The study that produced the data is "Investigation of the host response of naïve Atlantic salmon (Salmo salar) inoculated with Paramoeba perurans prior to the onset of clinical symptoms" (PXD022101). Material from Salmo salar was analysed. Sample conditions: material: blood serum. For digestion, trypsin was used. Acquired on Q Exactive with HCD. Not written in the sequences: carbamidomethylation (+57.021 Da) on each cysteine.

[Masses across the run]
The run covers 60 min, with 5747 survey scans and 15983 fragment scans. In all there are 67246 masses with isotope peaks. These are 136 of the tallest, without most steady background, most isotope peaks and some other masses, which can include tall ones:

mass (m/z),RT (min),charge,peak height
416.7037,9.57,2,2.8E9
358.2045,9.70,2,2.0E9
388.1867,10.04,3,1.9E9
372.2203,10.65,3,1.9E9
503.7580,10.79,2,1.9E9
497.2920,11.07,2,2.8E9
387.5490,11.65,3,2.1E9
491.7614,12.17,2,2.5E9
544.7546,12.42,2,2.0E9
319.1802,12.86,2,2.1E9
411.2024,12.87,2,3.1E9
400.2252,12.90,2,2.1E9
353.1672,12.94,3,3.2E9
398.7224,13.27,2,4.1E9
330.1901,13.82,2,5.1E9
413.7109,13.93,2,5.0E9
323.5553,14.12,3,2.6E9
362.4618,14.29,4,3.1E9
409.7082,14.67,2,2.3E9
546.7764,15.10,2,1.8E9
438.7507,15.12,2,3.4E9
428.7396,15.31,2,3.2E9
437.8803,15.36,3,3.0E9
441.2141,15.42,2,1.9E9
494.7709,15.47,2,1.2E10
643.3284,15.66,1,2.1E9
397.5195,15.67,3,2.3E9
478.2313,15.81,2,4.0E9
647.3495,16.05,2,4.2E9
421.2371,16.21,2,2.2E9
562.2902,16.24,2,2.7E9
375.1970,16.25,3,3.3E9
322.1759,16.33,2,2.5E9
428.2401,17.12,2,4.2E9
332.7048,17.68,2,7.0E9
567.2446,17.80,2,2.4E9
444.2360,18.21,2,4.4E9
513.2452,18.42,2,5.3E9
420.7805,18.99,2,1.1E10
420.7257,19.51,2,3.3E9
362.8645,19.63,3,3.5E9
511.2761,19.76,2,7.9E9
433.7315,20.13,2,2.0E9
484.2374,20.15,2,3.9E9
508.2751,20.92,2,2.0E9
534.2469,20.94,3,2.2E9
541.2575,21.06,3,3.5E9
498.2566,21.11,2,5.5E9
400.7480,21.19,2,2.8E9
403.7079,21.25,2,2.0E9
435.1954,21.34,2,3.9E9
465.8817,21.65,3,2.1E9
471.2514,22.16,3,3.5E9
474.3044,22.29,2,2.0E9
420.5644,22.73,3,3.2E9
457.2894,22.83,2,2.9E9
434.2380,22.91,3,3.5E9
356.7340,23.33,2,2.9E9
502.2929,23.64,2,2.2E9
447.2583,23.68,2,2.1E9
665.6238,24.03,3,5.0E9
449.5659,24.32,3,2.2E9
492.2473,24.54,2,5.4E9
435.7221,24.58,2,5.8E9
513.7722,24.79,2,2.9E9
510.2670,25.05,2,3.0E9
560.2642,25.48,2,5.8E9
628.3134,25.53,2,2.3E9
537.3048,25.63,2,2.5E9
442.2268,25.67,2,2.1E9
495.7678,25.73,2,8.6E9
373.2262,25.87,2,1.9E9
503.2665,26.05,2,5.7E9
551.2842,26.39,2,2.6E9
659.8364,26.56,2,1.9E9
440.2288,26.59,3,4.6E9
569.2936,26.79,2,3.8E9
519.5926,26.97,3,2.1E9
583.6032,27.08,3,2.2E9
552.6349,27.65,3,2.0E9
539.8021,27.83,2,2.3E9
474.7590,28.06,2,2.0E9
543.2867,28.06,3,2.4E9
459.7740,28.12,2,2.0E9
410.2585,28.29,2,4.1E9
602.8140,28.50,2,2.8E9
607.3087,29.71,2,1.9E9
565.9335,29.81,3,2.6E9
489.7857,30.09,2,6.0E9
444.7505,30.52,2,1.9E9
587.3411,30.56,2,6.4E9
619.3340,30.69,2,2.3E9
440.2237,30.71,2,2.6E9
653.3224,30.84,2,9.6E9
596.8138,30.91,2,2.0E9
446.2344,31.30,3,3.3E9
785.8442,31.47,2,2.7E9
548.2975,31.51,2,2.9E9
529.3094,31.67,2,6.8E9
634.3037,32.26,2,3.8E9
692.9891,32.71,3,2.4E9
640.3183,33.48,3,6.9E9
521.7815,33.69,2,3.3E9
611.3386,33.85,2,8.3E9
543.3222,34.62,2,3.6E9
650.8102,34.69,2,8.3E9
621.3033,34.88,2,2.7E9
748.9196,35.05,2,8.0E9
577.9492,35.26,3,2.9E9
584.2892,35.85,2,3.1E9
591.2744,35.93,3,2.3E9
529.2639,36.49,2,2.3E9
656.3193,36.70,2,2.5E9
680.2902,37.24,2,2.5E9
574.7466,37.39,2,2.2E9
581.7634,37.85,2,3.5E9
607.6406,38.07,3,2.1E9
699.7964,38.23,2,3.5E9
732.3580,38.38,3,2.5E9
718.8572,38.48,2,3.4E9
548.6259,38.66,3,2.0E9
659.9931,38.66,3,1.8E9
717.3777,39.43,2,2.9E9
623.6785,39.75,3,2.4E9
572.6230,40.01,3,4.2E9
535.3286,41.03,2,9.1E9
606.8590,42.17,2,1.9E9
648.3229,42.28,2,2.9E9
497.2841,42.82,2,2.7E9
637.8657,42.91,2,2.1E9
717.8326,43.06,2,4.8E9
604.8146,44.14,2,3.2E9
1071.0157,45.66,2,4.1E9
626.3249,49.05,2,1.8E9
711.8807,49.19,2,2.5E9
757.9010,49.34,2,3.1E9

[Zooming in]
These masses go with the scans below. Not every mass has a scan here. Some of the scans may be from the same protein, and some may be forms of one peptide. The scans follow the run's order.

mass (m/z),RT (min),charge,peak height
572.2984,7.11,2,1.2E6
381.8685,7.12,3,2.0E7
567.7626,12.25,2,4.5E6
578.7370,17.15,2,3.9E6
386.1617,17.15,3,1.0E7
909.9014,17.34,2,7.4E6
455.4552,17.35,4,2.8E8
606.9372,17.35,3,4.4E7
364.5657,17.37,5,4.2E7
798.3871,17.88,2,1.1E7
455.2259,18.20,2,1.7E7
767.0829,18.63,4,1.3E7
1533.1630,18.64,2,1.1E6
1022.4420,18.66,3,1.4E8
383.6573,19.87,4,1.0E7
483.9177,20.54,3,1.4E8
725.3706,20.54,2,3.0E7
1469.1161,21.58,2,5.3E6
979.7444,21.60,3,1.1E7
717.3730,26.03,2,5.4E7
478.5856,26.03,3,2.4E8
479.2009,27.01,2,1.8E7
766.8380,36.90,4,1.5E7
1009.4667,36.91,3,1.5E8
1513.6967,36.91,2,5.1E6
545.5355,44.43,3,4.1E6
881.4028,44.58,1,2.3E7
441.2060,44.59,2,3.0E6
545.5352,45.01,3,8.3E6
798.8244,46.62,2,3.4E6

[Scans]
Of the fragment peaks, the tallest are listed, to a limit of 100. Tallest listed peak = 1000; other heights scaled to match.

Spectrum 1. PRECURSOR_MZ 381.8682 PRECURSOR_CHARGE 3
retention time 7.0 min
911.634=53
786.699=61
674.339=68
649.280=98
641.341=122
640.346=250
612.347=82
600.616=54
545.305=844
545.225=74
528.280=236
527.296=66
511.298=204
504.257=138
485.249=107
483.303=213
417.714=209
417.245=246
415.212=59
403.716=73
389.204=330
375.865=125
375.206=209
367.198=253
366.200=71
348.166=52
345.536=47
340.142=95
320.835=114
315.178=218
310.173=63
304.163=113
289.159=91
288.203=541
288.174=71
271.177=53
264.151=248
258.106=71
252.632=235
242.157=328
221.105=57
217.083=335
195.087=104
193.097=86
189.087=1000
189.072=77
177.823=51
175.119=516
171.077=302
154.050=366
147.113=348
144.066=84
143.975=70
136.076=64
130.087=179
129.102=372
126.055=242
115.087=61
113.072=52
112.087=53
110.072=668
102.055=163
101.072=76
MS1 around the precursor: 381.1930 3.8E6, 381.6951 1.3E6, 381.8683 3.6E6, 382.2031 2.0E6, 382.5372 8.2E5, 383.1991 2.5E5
Ions assigned: 147.113 = y1; 310.173 = y2; 367.198 = y3; 504.257 = y4; 252.632 = y4^2; 415.212 = y7^2; 315.178 = b3; 511.298 = b5; 640.346 = b6; 389.204 = b7^2; 417.714 = b8^2; 129.102 = y1-H2O; 130.087 = y1-NH3; 483.303 = a5; 612.347 = a6; 375.865 = precursor-H2O^3; 102.055 = imm E; 110.072 = imm H; 112.087 = imm R-NH3; 136.076 = imm Y
Candidate sequences:
1. GTRPVEHGYK: 0.99

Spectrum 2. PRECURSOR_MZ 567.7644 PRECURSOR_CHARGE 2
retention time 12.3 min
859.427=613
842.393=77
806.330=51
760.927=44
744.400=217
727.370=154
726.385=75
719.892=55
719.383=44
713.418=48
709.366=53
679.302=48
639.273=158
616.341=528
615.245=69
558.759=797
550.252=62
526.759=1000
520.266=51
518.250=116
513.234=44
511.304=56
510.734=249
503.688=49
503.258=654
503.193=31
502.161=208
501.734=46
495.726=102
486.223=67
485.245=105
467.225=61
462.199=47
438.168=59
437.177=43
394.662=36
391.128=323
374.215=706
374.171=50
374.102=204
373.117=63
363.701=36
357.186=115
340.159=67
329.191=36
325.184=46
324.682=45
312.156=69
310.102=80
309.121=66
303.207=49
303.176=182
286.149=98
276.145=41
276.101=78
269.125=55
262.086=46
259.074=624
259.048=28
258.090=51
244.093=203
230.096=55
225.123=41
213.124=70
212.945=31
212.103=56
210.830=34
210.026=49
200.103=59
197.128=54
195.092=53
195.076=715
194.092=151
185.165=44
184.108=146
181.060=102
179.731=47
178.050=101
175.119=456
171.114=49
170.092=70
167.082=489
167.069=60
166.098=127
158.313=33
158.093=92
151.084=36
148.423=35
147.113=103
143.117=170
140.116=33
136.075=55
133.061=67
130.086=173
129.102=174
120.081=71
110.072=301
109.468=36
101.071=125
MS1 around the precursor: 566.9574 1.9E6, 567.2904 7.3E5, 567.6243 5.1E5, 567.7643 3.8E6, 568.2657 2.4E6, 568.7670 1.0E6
Ions assigned: 175.119 = y1; 303.176 = y2; 374.215 = y3; 503.258 = y4; 616.341 = y5; 744.400 = y6; 859.427 = y7; 276.101 = b2; 391.128 = b3; 158.093 = y1-NH3; 286.149 = y2-NH3; 357.186 = y3-NH3; 485.245 = y4-H2O; 726.385 = y6-H2O; 727.370 = y6-NH3; 363.701 = y6-H2O^2; 842.393 = y7-NH3; 212.103 = b2-CH4SO; 258.090 = b2-H2O; 259.074 = b2-NH3; 373.117 = b3-H2O; 374.102 = b3-NH3; 502.161 = b4-NH3; 615.245 = b5-NH3; 101.071 = a1; 558.759 = precursor-H2O^2; 200.103 = internal AQ; 244.093 = internal DQ; 486.223 = internal DQLE
Candidate sequences:
1. QM[+15.9949]DQLEAQR: 0.99

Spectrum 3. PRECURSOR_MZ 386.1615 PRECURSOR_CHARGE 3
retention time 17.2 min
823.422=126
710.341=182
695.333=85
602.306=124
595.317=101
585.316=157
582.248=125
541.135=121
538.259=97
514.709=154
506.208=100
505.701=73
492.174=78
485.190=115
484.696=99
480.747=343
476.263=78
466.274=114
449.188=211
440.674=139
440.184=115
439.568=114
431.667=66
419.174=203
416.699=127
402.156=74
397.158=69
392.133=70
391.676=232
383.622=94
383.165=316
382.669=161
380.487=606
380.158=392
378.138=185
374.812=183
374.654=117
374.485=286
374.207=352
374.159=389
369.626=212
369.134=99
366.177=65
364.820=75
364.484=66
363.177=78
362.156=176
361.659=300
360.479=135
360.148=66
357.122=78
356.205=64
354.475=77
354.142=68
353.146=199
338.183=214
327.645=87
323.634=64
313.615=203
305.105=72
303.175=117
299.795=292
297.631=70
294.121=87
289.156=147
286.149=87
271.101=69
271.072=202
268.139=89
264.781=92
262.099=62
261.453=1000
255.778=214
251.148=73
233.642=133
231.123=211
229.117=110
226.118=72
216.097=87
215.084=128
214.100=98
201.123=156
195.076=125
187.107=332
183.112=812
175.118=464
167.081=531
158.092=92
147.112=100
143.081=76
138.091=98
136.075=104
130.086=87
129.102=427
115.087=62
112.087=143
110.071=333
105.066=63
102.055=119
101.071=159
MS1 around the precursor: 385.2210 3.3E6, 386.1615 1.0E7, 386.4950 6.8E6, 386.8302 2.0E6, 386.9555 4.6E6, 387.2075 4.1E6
Compared with scan 2, this peptide measures about 21.95 Da heavier. Shared peaks include scan 2's y1, y2 and y3.
Ions assigned: 175.118 = y1; 303.175 = y2; 374.207 = y3; 271.101 = y4^2; 327.645 = y5^2; 391.676 = y6^2; 261.453 = y6^3; 449.188 = y7^2; 299.795 = y7^3; 514.709 = y8^2; 158.092 = y1-NH3; 286.149 = y2-NH3; 356.205 = y3-H2O; 262.099 = y4-H2O^2; 382.669 = y6-H2O^2; 383.165 = y6-NH3^2; 440.184 = y7-H2O^2; 440.674 = y7-NH3^2; 505.701 = y8-H2O^2; 357.122 = b3-H2O; 101.071 = a1; 380.158 = precursor-H2O^3; 380.487 = precursor-NH3^3; 112.087 = imm R-NH3
Candidate sequences:
1. QMDQLEAQR with a calcium ion in place of two protons (+37.947 Da); the site is not settled: 0.90

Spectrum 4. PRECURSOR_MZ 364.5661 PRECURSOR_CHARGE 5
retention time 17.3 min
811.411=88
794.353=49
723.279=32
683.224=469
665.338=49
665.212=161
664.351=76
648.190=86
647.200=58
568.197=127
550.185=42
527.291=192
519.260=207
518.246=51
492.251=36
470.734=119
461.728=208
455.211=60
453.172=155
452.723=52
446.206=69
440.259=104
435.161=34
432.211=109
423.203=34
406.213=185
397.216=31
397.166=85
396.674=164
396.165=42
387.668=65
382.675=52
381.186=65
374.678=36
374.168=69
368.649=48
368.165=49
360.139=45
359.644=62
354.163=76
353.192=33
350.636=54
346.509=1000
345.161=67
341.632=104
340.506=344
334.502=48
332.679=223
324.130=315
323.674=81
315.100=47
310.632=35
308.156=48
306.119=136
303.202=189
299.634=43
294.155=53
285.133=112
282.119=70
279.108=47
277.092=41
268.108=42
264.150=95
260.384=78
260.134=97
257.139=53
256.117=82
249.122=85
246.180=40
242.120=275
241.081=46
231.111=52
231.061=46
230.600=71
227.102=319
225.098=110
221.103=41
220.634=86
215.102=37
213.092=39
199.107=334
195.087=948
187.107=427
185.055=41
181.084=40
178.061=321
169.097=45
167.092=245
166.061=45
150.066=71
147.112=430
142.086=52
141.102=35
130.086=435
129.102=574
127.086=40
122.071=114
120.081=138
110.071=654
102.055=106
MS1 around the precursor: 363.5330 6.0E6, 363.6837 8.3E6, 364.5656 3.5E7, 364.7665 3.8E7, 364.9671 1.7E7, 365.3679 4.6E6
Ions assigned: 147.112 = y1; 246.180 = y2; 303.202 = y3; 440.259 = y4; 220.634 = y4^2; 527.291 = y5; 264.150 = y5^2; 664.351 = y6; 332.679 = y6^2; 811.411 = y7; 406.213 = y7^2; 470.734 = y8^2; 519.260 = y9^2; 346.509 = y9^3; 195.087 = b2; 324.130 = b3; 453.172 = b4; 568.197 = b5; 683.224 = b6; 129.102 = y1-H2O; 130.086 = y1-NH3; 323.674 = y6-H2O^2; 461.728 = y8-H2O^2; 306.119 = b3-H2O; 435.161 = b4-H2O; 550.185 = b5-H2O; 665.212 = b6-H2O; 167.092 = a2; 187.107 = internal DV-CO; 199.107 = internal PE-CO; 215.102 = internal DV; 225.098 = internal HS; 227.102 = internal PE; 231.061 = internal DD; 257.139 = internal FH-CO; 282.119 = internal SHG; 285.133 = internal FH; 294.155 = internal HGV; 374.168 = internal PEF; 381.186 = internal SHGV; 102.055 = imm E; 110.071 = imm H; 120.081 = imm F
Candidate sequences:
1. GHEEDDVPEFHSHGVK: 0.99

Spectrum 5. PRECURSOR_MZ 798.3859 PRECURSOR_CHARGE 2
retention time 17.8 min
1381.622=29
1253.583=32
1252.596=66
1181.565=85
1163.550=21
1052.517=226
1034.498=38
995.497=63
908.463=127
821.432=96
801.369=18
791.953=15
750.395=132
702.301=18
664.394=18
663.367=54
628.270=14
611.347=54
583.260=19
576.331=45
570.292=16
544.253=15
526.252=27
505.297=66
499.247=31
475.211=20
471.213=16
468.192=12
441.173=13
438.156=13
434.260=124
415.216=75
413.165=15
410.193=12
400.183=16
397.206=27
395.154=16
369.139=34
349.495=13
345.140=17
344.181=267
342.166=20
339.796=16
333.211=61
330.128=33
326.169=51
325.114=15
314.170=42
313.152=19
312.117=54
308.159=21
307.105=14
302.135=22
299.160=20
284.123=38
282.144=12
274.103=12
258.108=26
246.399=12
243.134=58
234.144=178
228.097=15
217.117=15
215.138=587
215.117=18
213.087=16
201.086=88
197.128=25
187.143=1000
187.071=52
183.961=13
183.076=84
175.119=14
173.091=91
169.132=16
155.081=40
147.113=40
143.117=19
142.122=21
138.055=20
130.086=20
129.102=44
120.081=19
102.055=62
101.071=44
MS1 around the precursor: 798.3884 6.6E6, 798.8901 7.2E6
Ions assigned: 147.113 = y1; 234.144 = y2; 333.211 = y3; 434.260 = y4; 505.297 = y5; 576.331 = y6; 663.367 = y7; 750.395 = y8; 821.432 = y9; 908.463 = y10; 995.497 = y11; 1052.517 = y12; 1181.565 = y13; 1252.596 = y14; 215.138 = b2; 344.181 = b3; 415.216 = b4; 129.102 = y1-H2O; 130.086 = y1-NH3; 217.117 = y2-NH3; 1034.498 = y12-H2O; 1163.550 = y13-H2O; 197.128 = b2-H2O; 326.169 = b3-H2O; 397.206 = b4-H2O; 526.252 = b5-H2O; 187.143 = a2; 155.081 = internal AT-H2O; 173.091 = internal AT; 183.076 = internal EA-H2O; 187.071 = internal EG; 201.086 = internal EA; 243.134 = internal LE; 258.108 = internal AEG; 274.103 = internal EGS; 312.117 = internal EAE-H2O; 314.170 = internal LEA; 330.128 = internal EAE; 345.140 = internal AEGS; 102.055 = imm E
Candidate sequences:
1. TLEAEGSSASSAATVSK: 0.99

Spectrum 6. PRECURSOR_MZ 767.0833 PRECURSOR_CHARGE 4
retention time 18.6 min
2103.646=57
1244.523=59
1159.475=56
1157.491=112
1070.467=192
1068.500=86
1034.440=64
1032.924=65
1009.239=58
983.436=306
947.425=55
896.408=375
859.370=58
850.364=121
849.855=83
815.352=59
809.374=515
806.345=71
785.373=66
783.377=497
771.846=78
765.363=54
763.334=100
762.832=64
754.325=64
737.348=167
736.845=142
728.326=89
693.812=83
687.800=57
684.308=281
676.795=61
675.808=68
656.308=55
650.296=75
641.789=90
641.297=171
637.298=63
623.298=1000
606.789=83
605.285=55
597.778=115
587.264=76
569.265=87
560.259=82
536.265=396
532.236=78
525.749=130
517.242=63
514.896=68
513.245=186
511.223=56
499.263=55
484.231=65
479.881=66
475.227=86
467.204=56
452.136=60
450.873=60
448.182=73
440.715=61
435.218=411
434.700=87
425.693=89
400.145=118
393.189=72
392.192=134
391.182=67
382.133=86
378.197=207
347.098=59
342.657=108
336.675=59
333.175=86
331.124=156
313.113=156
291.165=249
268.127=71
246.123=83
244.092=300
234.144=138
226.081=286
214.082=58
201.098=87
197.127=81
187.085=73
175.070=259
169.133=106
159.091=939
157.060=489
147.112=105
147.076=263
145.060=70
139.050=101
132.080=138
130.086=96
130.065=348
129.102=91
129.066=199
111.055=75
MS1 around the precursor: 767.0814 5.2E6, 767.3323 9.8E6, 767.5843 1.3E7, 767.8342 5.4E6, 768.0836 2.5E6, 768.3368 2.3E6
Ions assigned: 147.112 = y1; 234.144 = y2; 291.165 = y3; 378.197 = y4; 435.218 = y5; 536.265 = y6; 623.298 = y7; 809.374 = y8; 896.408 = y9; 983.436 = y10; 1070.467 = y11; 1157.491 = y12; 1244.523 = y13; 197.127 = b2; 783.377 = b7; 392.192 = b7^2; 440.715 = b8^2; 484.231 = b9^2; 1068.500 = b10; 606.789 = b12^2; 650.296 = b13^2; 693.812 = b14^2; 129.102 = y1-H2O; 130.086 = y1-NH3; 605.285 = y7-H2O; 637.298 = b6-H2O; 765.363 = b7-H2O; 475.227 = b9-H2O^2; 525.749 = b10-H2O^2; 569.265 = b11-H2O^2; 597.778 = b12-H2O^2; 641.297 = b13-H2O^2; 641.789 = b13-NH3^2; 728.326 = b15-H2O^2; 771.846 = b16-H2O^2; 815.352 = b17-H2O^2; 859.370 = b18-NH3^2; 1032.924 = b22-H2O^2; 169.133 = a2; 762.832 = precursor-NH3^4; 145.060 = internal SG; 147.076 = internal SS-CO; 157.060 = internal SS-H2O; 175.070 = internal SS; 393.189 = internal PGTH; 448.182 = internal SSSW; 684.308 = internal PGTHYQ; 159.091 = imm W
Candidate sequences:
1. VPGTHYQPSTSGSSSSSSSSSSSSWSTGSGSK: 0.99

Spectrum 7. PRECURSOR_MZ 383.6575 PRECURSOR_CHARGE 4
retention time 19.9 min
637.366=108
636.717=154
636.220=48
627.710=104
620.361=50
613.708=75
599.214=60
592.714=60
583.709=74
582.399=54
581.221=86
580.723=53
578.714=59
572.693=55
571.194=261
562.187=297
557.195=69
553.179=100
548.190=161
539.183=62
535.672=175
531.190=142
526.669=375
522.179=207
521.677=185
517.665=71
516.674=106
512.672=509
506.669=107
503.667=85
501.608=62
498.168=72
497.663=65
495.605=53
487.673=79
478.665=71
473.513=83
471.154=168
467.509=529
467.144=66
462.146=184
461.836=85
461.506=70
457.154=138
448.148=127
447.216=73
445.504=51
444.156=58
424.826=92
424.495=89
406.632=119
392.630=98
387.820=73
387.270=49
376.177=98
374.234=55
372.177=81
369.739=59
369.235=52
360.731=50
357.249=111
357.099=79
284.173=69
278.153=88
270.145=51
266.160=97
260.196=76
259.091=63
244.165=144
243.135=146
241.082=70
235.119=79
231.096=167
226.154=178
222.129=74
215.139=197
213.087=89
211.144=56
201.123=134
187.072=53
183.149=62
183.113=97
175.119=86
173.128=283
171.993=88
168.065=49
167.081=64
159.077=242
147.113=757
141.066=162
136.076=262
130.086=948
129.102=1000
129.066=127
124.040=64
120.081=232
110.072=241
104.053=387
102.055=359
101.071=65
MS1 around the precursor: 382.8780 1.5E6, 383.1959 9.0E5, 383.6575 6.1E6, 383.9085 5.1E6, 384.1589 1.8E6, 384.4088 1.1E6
Ions assigned: 147.113 = y1; 278.153 = y2; 444.156 = y8^2; 487.673 = y9^2; 531.190 = y10^2; 580.723 = y11^2; 243.135 = b2; 372.177 = b3; 129.102 = y1-H2O; 130.086 = y1-NH3; 498.168 = y4-H2O; 478.665 = y9-H2O^2; 522.179 = y10-H2O^2; 215.139 = a2; 102.055 = imm E; 104.053 = imm M
Candidate sequences:
1. IEEVSSGPGCEAMK plus a calcium ion in place of two protons (+37.947 Da), site not determined: 0.90

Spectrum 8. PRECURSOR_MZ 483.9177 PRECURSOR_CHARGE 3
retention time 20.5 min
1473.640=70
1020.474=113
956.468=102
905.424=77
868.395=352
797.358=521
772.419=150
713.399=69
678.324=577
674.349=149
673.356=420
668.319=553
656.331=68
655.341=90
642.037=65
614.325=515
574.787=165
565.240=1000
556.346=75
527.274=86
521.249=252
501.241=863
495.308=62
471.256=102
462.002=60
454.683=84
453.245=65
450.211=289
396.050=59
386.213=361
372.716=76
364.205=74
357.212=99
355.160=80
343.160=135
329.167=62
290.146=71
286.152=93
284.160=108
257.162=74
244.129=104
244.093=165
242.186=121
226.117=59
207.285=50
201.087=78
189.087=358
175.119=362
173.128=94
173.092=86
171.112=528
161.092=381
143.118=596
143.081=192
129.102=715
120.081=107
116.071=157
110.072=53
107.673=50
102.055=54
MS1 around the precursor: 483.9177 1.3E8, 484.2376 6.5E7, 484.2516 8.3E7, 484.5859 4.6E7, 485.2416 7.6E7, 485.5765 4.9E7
Ions assigned: 175.119 = y1; 450.211 = y3; 565.240 = y4; 678.324 = y5; 1020.474 = y8; 574.787 = y9^2; 189.087 = b2; 673.356 = b6; 772.419 = b7; 286.152 = y2-NH3; 386.213 = y3-CH4SO; 501.241 = y4-CH4SO; 614.325 = y5-CH4SO; 713.399 = y6-CH4SO; 284.160 = b3-H2O; 527.274 = b5-H2O; 655.341 = b6-H2O; 656.331 = b6-NH3; 161.092 = a2; 343.160 = internal DQV; 357.212 = internal IKD; 471.256 = internal KDQV
Candidate sequences:
1. TSIKDQVIDM[+15.9949]QR: 0.99
Likely co-fragmented peptide: VAEFSCVR (2+, m/z 484.24): 171.112 = b2; 521.249 = y4; 668.319 = y5; 797.358 = y6; 868.395 = y7

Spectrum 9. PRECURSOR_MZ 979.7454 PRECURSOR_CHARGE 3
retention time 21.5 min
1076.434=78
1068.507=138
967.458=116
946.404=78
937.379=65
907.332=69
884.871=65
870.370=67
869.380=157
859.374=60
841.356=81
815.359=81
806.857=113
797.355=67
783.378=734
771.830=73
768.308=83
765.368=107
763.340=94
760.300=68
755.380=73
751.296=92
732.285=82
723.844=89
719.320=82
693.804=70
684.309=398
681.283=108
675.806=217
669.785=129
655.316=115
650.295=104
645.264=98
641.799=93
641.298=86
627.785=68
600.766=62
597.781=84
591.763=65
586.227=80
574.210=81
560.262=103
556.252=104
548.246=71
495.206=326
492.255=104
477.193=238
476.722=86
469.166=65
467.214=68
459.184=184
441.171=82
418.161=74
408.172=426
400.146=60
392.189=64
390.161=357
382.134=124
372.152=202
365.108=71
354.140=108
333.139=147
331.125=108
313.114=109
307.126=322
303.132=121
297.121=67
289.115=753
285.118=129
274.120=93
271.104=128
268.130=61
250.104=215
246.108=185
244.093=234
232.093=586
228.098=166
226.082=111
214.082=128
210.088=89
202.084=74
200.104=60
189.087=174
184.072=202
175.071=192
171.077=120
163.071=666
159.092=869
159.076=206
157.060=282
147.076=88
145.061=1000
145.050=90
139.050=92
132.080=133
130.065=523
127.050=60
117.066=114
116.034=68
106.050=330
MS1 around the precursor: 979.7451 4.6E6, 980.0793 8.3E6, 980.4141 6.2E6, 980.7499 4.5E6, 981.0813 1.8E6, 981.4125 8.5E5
Against scan 6, the neutral mass is about 128.09 Da lighter. The peaks in common include scan 6's b7, b7^2, b10 and b13^2. Shifted by that mass: that scan's y2 to 106.050 (y1 here), y3 to 163.071 (y2 here), y4 to 250.104 (y3 here), y5 to 307.126 (y4 here), y6 to 408.172 (y5 here).
Ions assigned: 106.050 = y1; 163.071 = y2; 250.104 = y3; 307.126 = y4; 408.172 = y5; 495.206 = y6; 681.283 = y7; 768.308 = y8; 492.255 = b5; 655.316 = b6; 783.378 = b7; 392.189 = b7^2; 967.458 = b9; 1068.507 = b10; 650.295 = b13^2; 145.061 = y2-H2O; 232.093 = y3-H2O; 289.115 = y4-H2O; 390.161 = y5-H2O; 477.193 = y6-H2O; 765.368 = b7-H2O; 597.781 = b12-H2O^2; 641.298 = b13-H2O^2; 641.799 = b13-NH3^2; 771.830 = b16-H2O^2; 815.359 = b17-H2O^2; 859.374 = b18-NH3^2; 946.404 = b20-NH3^2; 755.380 = a7; 147.076 = internal SS-CO; 157.060 = internal SS-H2O; 159.076 = internal GT; 171.077 = internal ST-H2O; 175.071 = internal SS; 184.072 = internal GSG-H2O; 189.087 = internal ST; 202.084 = internal GSG; 228.098 = internal TSG-H2O; 246.108 = internal TSG; 274.120 = internal SW; 303.132 = internal TGSG; 333.139 = internal STSG; 556.252 = internal PGTHY; 684.309 = internal PGTHYQ; 159.092 = imm W
Candidate sequences:
1. VPGTHYQPSTSGSSSSSSSSSSSSWSTGSGS: 0.90

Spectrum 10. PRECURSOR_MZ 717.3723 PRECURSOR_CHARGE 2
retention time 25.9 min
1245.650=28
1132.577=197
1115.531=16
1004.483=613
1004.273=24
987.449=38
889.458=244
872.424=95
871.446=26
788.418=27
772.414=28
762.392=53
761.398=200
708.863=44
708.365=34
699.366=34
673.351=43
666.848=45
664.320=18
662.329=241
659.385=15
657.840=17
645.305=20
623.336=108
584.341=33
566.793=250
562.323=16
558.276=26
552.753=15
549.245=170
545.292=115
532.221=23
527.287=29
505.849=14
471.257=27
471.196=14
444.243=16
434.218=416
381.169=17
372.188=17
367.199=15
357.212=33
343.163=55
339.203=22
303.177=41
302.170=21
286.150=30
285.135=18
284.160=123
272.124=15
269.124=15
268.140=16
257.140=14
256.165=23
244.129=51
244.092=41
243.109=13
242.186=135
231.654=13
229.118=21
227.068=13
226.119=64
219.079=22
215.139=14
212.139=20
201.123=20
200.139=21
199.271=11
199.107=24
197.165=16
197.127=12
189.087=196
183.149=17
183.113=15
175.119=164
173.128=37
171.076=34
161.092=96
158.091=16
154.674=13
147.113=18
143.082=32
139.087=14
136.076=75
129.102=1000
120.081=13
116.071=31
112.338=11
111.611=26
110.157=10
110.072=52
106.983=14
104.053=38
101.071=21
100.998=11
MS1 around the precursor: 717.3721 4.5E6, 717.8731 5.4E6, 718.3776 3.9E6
Compared with scan 8, the neutral mass is about 16.00 Da lighter. Shared peaks include that scan's b2, b6, b7 and y1. Moved by the same mass, divided by the ion's charge: scan 8's y3 to 434.218, y4 to 549.245, y5 to 662.329, y8 to 1004.483, y9^2 to 566.793.
Ions assigned: 175.119 = y1; 303.177 = y2; 434.218 = y3; 549.245 = y4; 662.329 = y5; 761.398 = y6; 889.458 = y7; 1004.483 = y8; 1132.577 = y9; 566.793 = y9^2; 1245.650 = y10; 623.336 = y10^2; 666.848 = y11^2; 189.087 = b2; 302.170 = b3; 545.292 = b5; 673.351 = b6; 772.414 = b7; 158.091 = y1-NH3; 286.150 = y2-NH3; 532.221 = y4-NH3; 645.305 = y5-NH3; 871.446 = y7-H2O; 872.424 = y7-NH3; 987.449 = y8-NH3; 558.276 = y9-NH3^2; 657.840 = y11-H2O^2; 171.076 = b2-H2O; 284.160 = b3-H2O; 527.287 = b5-H2O; 161.092 = a2; 708.365 = precursor-H2O^2; 708.863 = precursor-NH3^2; 173.128 = internal SI-CO; 183.113 = internal SI-H2O; 201.123 = internal SI; 229.118 = internal ID; 242.186 = internal IK; 244.092 = internal DQ; 244.129 = internal KD; 343.163 = internal DQV; 357.212 = internal IKD; 372.188 = internal KDQ; 444.243 = internal SIKD; 471.257 = internal KDQV; 101.071 = imm Q; 104.053 = imm M
Candidate sequences:
1. TSIKDQVIDMQR: 0.99

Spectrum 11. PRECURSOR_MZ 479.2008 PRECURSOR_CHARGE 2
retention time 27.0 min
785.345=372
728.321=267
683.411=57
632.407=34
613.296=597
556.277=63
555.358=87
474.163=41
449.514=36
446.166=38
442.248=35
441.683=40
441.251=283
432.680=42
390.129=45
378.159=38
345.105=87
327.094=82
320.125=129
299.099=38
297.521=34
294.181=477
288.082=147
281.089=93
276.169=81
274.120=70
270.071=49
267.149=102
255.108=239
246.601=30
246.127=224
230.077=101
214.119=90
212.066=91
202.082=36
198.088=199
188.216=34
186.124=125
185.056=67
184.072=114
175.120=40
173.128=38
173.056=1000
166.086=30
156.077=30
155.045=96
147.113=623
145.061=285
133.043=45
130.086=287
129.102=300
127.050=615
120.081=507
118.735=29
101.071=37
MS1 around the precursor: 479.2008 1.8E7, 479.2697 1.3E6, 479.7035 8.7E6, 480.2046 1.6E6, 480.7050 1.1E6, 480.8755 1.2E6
Ions assigned: 147.113 = y1; 294.181 = y2; 441.251 = y3; 556.277 = y4; 613.296 = y5; 728.321 = y6; 785.345 = y7; 173.056 = b2; 230.077 = b3; 345.105 = b4; 129.102 = y1-H2O; 130.086 = y1-NH3; 276.169 = y2-H2O; 441.683 = y8-H2O^2; 155.045 = b2-H2O; 212.066 = b3-H2O; 327.094 = b4-H2O; 145.061 = a2; 202.082 = a3; 288.082 = internal DGD; 320.125 = internal GDF; 120.081 = imm F
Candidate sequences:
1. GDGDGDFFK: 0.99

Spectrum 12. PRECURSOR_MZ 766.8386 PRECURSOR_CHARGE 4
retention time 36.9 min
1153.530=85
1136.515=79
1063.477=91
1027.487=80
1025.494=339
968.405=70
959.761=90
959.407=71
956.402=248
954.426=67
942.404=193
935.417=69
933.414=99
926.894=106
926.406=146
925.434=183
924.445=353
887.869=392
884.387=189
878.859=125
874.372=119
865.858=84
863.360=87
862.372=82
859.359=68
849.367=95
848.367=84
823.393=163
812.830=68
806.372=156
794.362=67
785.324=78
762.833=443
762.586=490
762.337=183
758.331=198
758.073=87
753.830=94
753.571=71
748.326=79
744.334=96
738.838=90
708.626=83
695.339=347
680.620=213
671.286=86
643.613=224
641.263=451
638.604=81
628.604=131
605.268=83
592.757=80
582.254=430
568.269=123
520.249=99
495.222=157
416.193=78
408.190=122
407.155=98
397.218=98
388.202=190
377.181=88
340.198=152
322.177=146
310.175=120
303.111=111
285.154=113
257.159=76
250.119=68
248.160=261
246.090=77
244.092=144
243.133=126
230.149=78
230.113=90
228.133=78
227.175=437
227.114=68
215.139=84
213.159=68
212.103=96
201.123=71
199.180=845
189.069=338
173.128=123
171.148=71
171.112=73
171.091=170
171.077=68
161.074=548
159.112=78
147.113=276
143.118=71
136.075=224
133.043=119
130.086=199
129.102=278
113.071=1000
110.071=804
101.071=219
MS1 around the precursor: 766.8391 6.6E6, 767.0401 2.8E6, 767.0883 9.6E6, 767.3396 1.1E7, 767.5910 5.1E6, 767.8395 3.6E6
Ions assigned: 147.113 = y1; 248.160 = y2; 408.190 = y3; 495.222 = y4; 582.254 = y5; 695.339 = y6; 823.393 = y7; 924.445 = y8; 1025.494 = y9; 189.069 = b2; 246.090 = b3; 303.111 = b4; 416.193 = b5; 956.402 = b22^2; 129.102 = y1-H2O; 130.086 = y1-NH3; 230.149 = y2-H2O; 806.372 = y7-NH3; 1136.515 = y10-NH3; 568.269 = y10-H2O^2; 161.074 = a2; 388.202 = a5; 762.337 = precursor-H2O^4; 762.586 = precursor-NH3^4; 228.133 = internal GGL; 285.154 = internal GGLG; 101.071 = imm Q; 110.071 = imm H; 133.043 = imm C(cam); 762.833 = precursor-NH3^4 13C
Candidate sequences:
1. GMGGLGGGLGSLGGGDFTSTGHQTTQISSCTK, carrying a calcium ion in place of two protons (+37.947 Da) at an undetermined site: 0.40

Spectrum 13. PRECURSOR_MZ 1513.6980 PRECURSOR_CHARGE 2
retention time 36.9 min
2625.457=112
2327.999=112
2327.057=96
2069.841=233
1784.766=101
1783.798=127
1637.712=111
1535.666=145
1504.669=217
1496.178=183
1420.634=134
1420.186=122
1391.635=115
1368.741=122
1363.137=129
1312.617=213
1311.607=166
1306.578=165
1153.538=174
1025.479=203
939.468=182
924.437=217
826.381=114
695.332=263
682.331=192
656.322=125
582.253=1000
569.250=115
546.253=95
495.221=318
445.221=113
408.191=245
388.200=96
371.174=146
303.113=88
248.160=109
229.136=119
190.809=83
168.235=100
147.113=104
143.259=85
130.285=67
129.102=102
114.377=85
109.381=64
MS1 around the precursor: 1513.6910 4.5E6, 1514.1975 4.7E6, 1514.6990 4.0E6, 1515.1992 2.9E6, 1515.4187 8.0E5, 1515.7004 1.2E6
Ions assigned: 147.113 = y1; 248.160 = y2; 408.191 = y3; 495.221 = y4; 582.253 = y5; 695.332 = y6; 924.437 = y8; 1025.479 = y9; 1153.538 = y10; 1783.798 = y16; 2327.057 = y23; 303.113 = b4; 129.102 = y1-H2O; 569.250 = b8-H2O; 682.331 = b9-H2O; 826.381 = b11-H2O; 939.468 = b12-H2O; 1504.669 = precursor-H2O^2
Candidate sequences:
1. GMGGLGGGLGSLGGGDFTSTGHQTTQISSCTK: 0.90

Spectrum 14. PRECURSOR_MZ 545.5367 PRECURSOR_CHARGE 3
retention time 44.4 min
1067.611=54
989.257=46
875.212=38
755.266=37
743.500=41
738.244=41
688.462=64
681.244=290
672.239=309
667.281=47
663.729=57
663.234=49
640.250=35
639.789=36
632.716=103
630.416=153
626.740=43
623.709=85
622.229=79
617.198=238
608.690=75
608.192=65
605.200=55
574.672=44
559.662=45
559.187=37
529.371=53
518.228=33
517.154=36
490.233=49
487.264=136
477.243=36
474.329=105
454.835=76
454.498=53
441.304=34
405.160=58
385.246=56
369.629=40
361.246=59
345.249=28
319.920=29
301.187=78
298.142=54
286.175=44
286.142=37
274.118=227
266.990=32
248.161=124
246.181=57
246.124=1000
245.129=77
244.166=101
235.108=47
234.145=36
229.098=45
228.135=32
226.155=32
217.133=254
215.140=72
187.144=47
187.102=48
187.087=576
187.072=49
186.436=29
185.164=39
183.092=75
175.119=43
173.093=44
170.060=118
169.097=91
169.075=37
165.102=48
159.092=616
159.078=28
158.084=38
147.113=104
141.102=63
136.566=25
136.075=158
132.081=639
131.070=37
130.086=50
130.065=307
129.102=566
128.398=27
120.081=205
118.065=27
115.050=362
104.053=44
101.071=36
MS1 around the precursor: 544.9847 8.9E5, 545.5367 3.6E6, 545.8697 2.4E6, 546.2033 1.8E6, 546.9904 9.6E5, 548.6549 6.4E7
Ions assigned: 147.113 = y1; 244.166 = y2; 301.187 = y3; 487.264 = y4; 640.250 = y5; 755.266 = y6; 559.187 = y9^2; 632.716 = y10^2; 681.244 = y11^2; 454.498 = y11^3; 274.118 = b2; 129.102 = y1-H2O; 130.086 = y1-NH3; 226.155 = y2-H2O; 622.229 = y5-H2O; 738.244 = y6-NH3; 369.629 = y6-NH3^2; 623.709 = y10-H2O^2; 672.239 = y11-H2O^2; 246.124 = a2; 405.160 = internal PFC; 120.081 = imm F; 159.092 = imm W; 454.835 = y11^3 13C
Candidate sequences:
1. SWPFCSDDDWGPK with a potassium ion in place of a proton (+37.956 Da) (unlocalised): 0.90

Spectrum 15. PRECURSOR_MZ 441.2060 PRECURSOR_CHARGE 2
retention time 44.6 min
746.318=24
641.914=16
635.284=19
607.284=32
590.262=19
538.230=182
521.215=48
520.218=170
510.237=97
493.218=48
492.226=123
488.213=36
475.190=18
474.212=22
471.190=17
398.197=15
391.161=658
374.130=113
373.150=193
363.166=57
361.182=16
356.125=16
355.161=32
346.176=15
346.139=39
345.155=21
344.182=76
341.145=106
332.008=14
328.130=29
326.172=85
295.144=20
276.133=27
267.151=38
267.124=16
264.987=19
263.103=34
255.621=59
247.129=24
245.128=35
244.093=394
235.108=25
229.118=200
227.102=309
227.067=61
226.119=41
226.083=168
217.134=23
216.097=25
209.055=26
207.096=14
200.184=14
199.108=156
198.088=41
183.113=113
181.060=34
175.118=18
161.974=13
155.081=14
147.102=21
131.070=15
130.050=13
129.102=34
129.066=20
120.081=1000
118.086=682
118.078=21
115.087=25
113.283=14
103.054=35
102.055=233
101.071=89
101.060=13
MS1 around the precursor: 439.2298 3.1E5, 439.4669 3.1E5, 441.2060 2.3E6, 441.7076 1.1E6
Ions assigned: 118.086 = y1; 247.129 = y2; 344.182 = y3; 244.093 = b2; 391.161 = b3; 538.230 = b4; 635.284 = b5; 229.118 = y2-H2O; 326.172 = y3-H2O; 226.083 = b2-H2O; 227.067 = b2-NH3; 373.150 = b3-H2O; 520.218 = b4-H2O; 746.318 = b6-H2O; 101.071 = a1; 216.097 = a2; 363.166 = a3; 510.237 = a4; 607.284 = a5; 199.108 = internal PE-CO; 217.134 = internal FP-CO; 227.102 = internal PE; 235.108 = internal DF-CO; 245.128 = internal FP; 263.103 = internal DF; 267.151 = internal FF-CO; 295.144 = internal FF; 102.055 = imm E; 120.081 = imm F
Candidate sequences:
1. QDFFPEV: 0.98

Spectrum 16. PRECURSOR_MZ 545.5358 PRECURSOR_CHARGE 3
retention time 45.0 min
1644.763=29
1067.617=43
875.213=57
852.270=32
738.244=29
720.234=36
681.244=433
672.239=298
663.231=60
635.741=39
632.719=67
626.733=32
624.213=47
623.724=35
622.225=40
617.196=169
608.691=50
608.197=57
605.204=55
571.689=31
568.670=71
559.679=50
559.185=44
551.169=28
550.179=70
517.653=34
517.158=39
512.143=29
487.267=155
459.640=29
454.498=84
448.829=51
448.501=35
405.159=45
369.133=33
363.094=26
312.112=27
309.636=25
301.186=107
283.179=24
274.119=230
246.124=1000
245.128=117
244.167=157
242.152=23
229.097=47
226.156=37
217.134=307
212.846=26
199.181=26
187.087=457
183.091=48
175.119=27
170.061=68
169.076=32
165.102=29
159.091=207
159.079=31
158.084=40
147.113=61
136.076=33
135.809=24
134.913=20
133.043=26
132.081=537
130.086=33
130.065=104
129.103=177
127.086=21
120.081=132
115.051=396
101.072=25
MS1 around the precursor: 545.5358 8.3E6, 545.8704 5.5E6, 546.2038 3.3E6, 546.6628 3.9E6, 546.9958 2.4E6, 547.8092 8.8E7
The same precursor as scan 14. A modification may sit on another residue here, which would move the fragments between the two sites. Shared peaks include scan 14's y1, y2, y3, y4, y9^2, y10^2, y11^2 and y11^3.
Ions assigned: 147.113 = y1; 244.167 = y2; 301.186 = y3; 487.267 = y4; 559.185 = y9^2; 632.719 = y10^2; 681.244 = y11^2; 454.498 = y11^3; 274.119 = b2; 129.103 = y1-H2O; 130.086 = y1-NH3; 226.156 = y2-H2O; 550.179 = y9-H2O^2; 623.724 = y10-H2O^2; 624.213 = y10-NH3^2; 672.239 = y11-H2O^2; 246.124 = a2; 217.134 = internal PF-CO; 245.128 = internal PF; 405.159 = internal PFC; 120.081 = imm F; 133.043 = imm C(cam); 159.091 = imm W
Candidate sequences:
1. SWPFCSDDDWGPK + a potassium ion in place of a proton (+37.956 Da) (site open): 0.90

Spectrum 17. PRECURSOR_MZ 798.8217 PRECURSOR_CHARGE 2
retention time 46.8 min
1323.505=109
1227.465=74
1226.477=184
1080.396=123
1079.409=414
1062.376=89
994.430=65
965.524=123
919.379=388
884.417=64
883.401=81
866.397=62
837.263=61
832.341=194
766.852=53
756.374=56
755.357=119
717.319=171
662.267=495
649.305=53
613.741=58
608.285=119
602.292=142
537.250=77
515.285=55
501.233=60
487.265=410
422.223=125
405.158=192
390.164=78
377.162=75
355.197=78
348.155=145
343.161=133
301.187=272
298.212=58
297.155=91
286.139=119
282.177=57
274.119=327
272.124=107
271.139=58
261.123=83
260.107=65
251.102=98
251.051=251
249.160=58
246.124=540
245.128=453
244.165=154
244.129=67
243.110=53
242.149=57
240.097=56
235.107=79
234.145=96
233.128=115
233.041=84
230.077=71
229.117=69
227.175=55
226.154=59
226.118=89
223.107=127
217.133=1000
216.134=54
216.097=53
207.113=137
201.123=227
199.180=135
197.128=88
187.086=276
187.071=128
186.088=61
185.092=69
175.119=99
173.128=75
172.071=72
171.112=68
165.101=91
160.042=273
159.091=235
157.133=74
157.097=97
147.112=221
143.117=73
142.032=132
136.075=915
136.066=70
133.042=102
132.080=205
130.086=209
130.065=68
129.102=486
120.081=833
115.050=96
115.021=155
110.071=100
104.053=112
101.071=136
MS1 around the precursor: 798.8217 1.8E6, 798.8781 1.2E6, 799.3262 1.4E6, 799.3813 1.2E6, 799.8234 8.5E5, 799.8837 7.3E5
Compared with scan 16, this peptide measures about 37.96 Da lighter. Recurring here: scan 16's b2, y1, y2, y3 and y4. Shifted by that mass, divided by the ion's charge: that scan's y10^2 to 613.741, y11^2 to 662.267.
Ions assigned: 147.112 = y1; 244.165 = y2; 301.187 = y3; 487.265 = y4; 602.292 = y5; 717.319 = y6; 832.341 = y7; 919.379 = y8; 1079.409 = y9; 1226.477 = y10; 613.741 = y10^2; 662.267 = y11^2; 274.119 = b2; 129.102 = y1-H2O; 130.086 = y1-NH3; 226.154 = y2-H2O; 1062.376 = y9-NH3; 246.124 = a2; 405.158 = internal PFC; 120.081 = imm F; 133.042 = imm C(cam); 159.091 = imm W
Candidate sequences:
1. SWPFCSDDDWGPK: 0.99

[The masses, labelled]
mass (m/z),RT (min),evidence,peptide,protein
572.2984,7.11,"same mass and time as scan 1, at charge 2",GTRPVEHGYK,Fibrinogen alpha chain (A0A1S3N9Y0)
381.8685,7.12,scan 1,GTRPVEHGYK,Fibrinogen alpha chain (A0A1S3N9Y0)
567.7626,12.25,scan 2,QM[+15.9949]DQLEAQR,Fibrinogen alpha chain (A0A1S3N9Y0)
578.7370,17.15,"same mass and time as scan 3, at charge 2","QMDQLEAQR plus a calcium ion in place of two protons (+37.947 Da), site not determined",Fibrinogen alpha chain (A0A1S3N9Y0)
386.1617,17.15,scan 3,"QMDQLEAQR plus a calcium ion in place of two protons (+37.947 Da), site not determined",Fibrinogen alpha chain (A0A1S3N9Y0)
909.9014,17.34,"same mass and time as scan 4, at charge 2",GHEEDDVPEFHSHGVK,Fibrinogen alpha chain (A0A1S3N9Y0)
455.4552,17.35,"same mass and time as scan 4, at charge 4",GHEEDDVPEFHSHGVK,Fibrinogen alpha chain (A0A1S3N9Y0)
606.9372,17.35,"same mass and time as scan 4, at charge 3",GHEEDDVPEFHSHGVK,Fibrinogen alpha chain (A0A1S3N9Y0)
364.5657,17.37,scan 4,GHEEDDVPEFHSHGVK,Fibrinogen alpha chain (A0A1S3N9Y0)
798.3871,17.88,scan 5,TLEAEGSSASSAATVSK,Fibrinogen alpha chain (A0A1S3N9Y0)
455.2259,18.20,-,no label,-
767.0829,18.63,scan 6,VPGTHYQPSTSGSSSSSSSSSSSSWSTGSGSK,Fibrinogen alpha chain (A0A1S3N9Y0)
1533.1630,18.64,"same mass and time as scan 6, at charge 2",VPGTHYQPSTSGSSSSSSSSSSSSWSTGSGSK,Fibrinogen alpha chain (A0A1S3N9Y0)
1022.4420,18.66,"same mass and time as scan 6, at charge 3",VPGTHYQPSTSGSSSSSSSSSSSSWSTGSGSK,Fibrinogen alpha chain (A0A1S3N9Y0)
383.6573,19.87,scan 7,IEEVSSGPGCEAMK + a calcium ion in place of two protons (+37.947 Da) (site open),Fibrinogen alpha chain (A0A1S3N9Y0)
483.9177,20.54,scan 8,TSIKDQVIDM[+15.9949]QR,Fibrinogen alpha chain (A0A1S3N9Y0)
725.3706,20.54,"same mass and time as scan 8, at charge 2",TSIKDQVIDM[+15.9949]QR,Fibrinogen alpha chain (A0A1S3N9Y0)
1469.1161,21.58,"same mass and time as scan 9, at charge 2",VPGTHYQPSTSGSSSSSSSSSSSSWSTGSGS,Fibrinogen alpha chain (A0A1S3N9Y0)
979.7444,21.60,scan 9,VPGTHYQPSTSGSSSSSSSSSSSSWSTGSGS,Fibrinogen alpha chain (A0A1S3N9Y0)
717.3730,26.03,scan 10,TSIKDQVIDMQR,Fibrinogen alpha chain (A0A1S3N9Y0)
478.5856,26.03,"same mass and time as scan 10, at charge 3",TSIKDQVIDMQR,Fibrinogen alpha chain (A0A1S3N9Y0)
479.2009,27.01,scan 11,GDGDGDFFK,Fibrinogen alpha chain (A0A1S3N9Y0)
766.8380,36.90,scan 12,"GMGGLGGGLGSLGGGDFTSTGHQTTQISSCTK and a calcium ion in place of two protons (+37.947 Da), position not fixed by the fragments (only a guess)","Fibrinogen alpha chain (A0A1S3N9Y0), if the peptide is right"
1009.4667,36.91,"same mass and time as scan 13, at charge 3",GMGGLGGGLGSLGGGDFTSTGHQTTQISSCTK,Fibrinogen alpha chain (A0A1S3N9Y0)
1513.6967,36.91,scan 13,GMGGLGGGLGSLGGGDFTSTGHQTTQISSCTK,Fibrinogen alpha chain (A0A1S3N9Y0)
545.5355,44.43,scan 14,SWPFCSDDDWGPK with a potassium ion in place of a proton (+37.956 Da); the site is not settled,Fibrinogen alpha chain (A0A1S3N9Y0)
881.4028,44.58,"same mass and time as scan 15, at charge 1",QDFFPEV,Fibrinogen alpha chain (A0A1S3N9Y0)
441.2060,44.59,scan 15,QDFFPEV,Fibrinogen alpha chain (A0A1S3N9Y0)
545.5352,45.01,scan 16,"SWPFCSDDDWGPK plus a potassium ion in place of a proton (+37.956 Da), site not determined",Fibrinogen alpha chain (A0A1S3N9Y0)
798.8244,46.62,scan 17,SWPFCSDDDWGPK,Fibrinogen alpha chain (A0A1S3N9Y0)

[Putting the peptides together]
- Scans 1, 2, 3, 4, 5, 6, 7, 8, 9, 10, 11, 13, 14, 15, 16 and 17: 12 peptides of Fibrinogen alpha chain (LOC106578169, A0A1S3N9Y0). These scans cover residues 30-39, 48-60, 154-165, 200-208, 245-251, 257-305, 328-368, 385-398 and 468-483 of its 503 residues. Scan 12 may belong here too.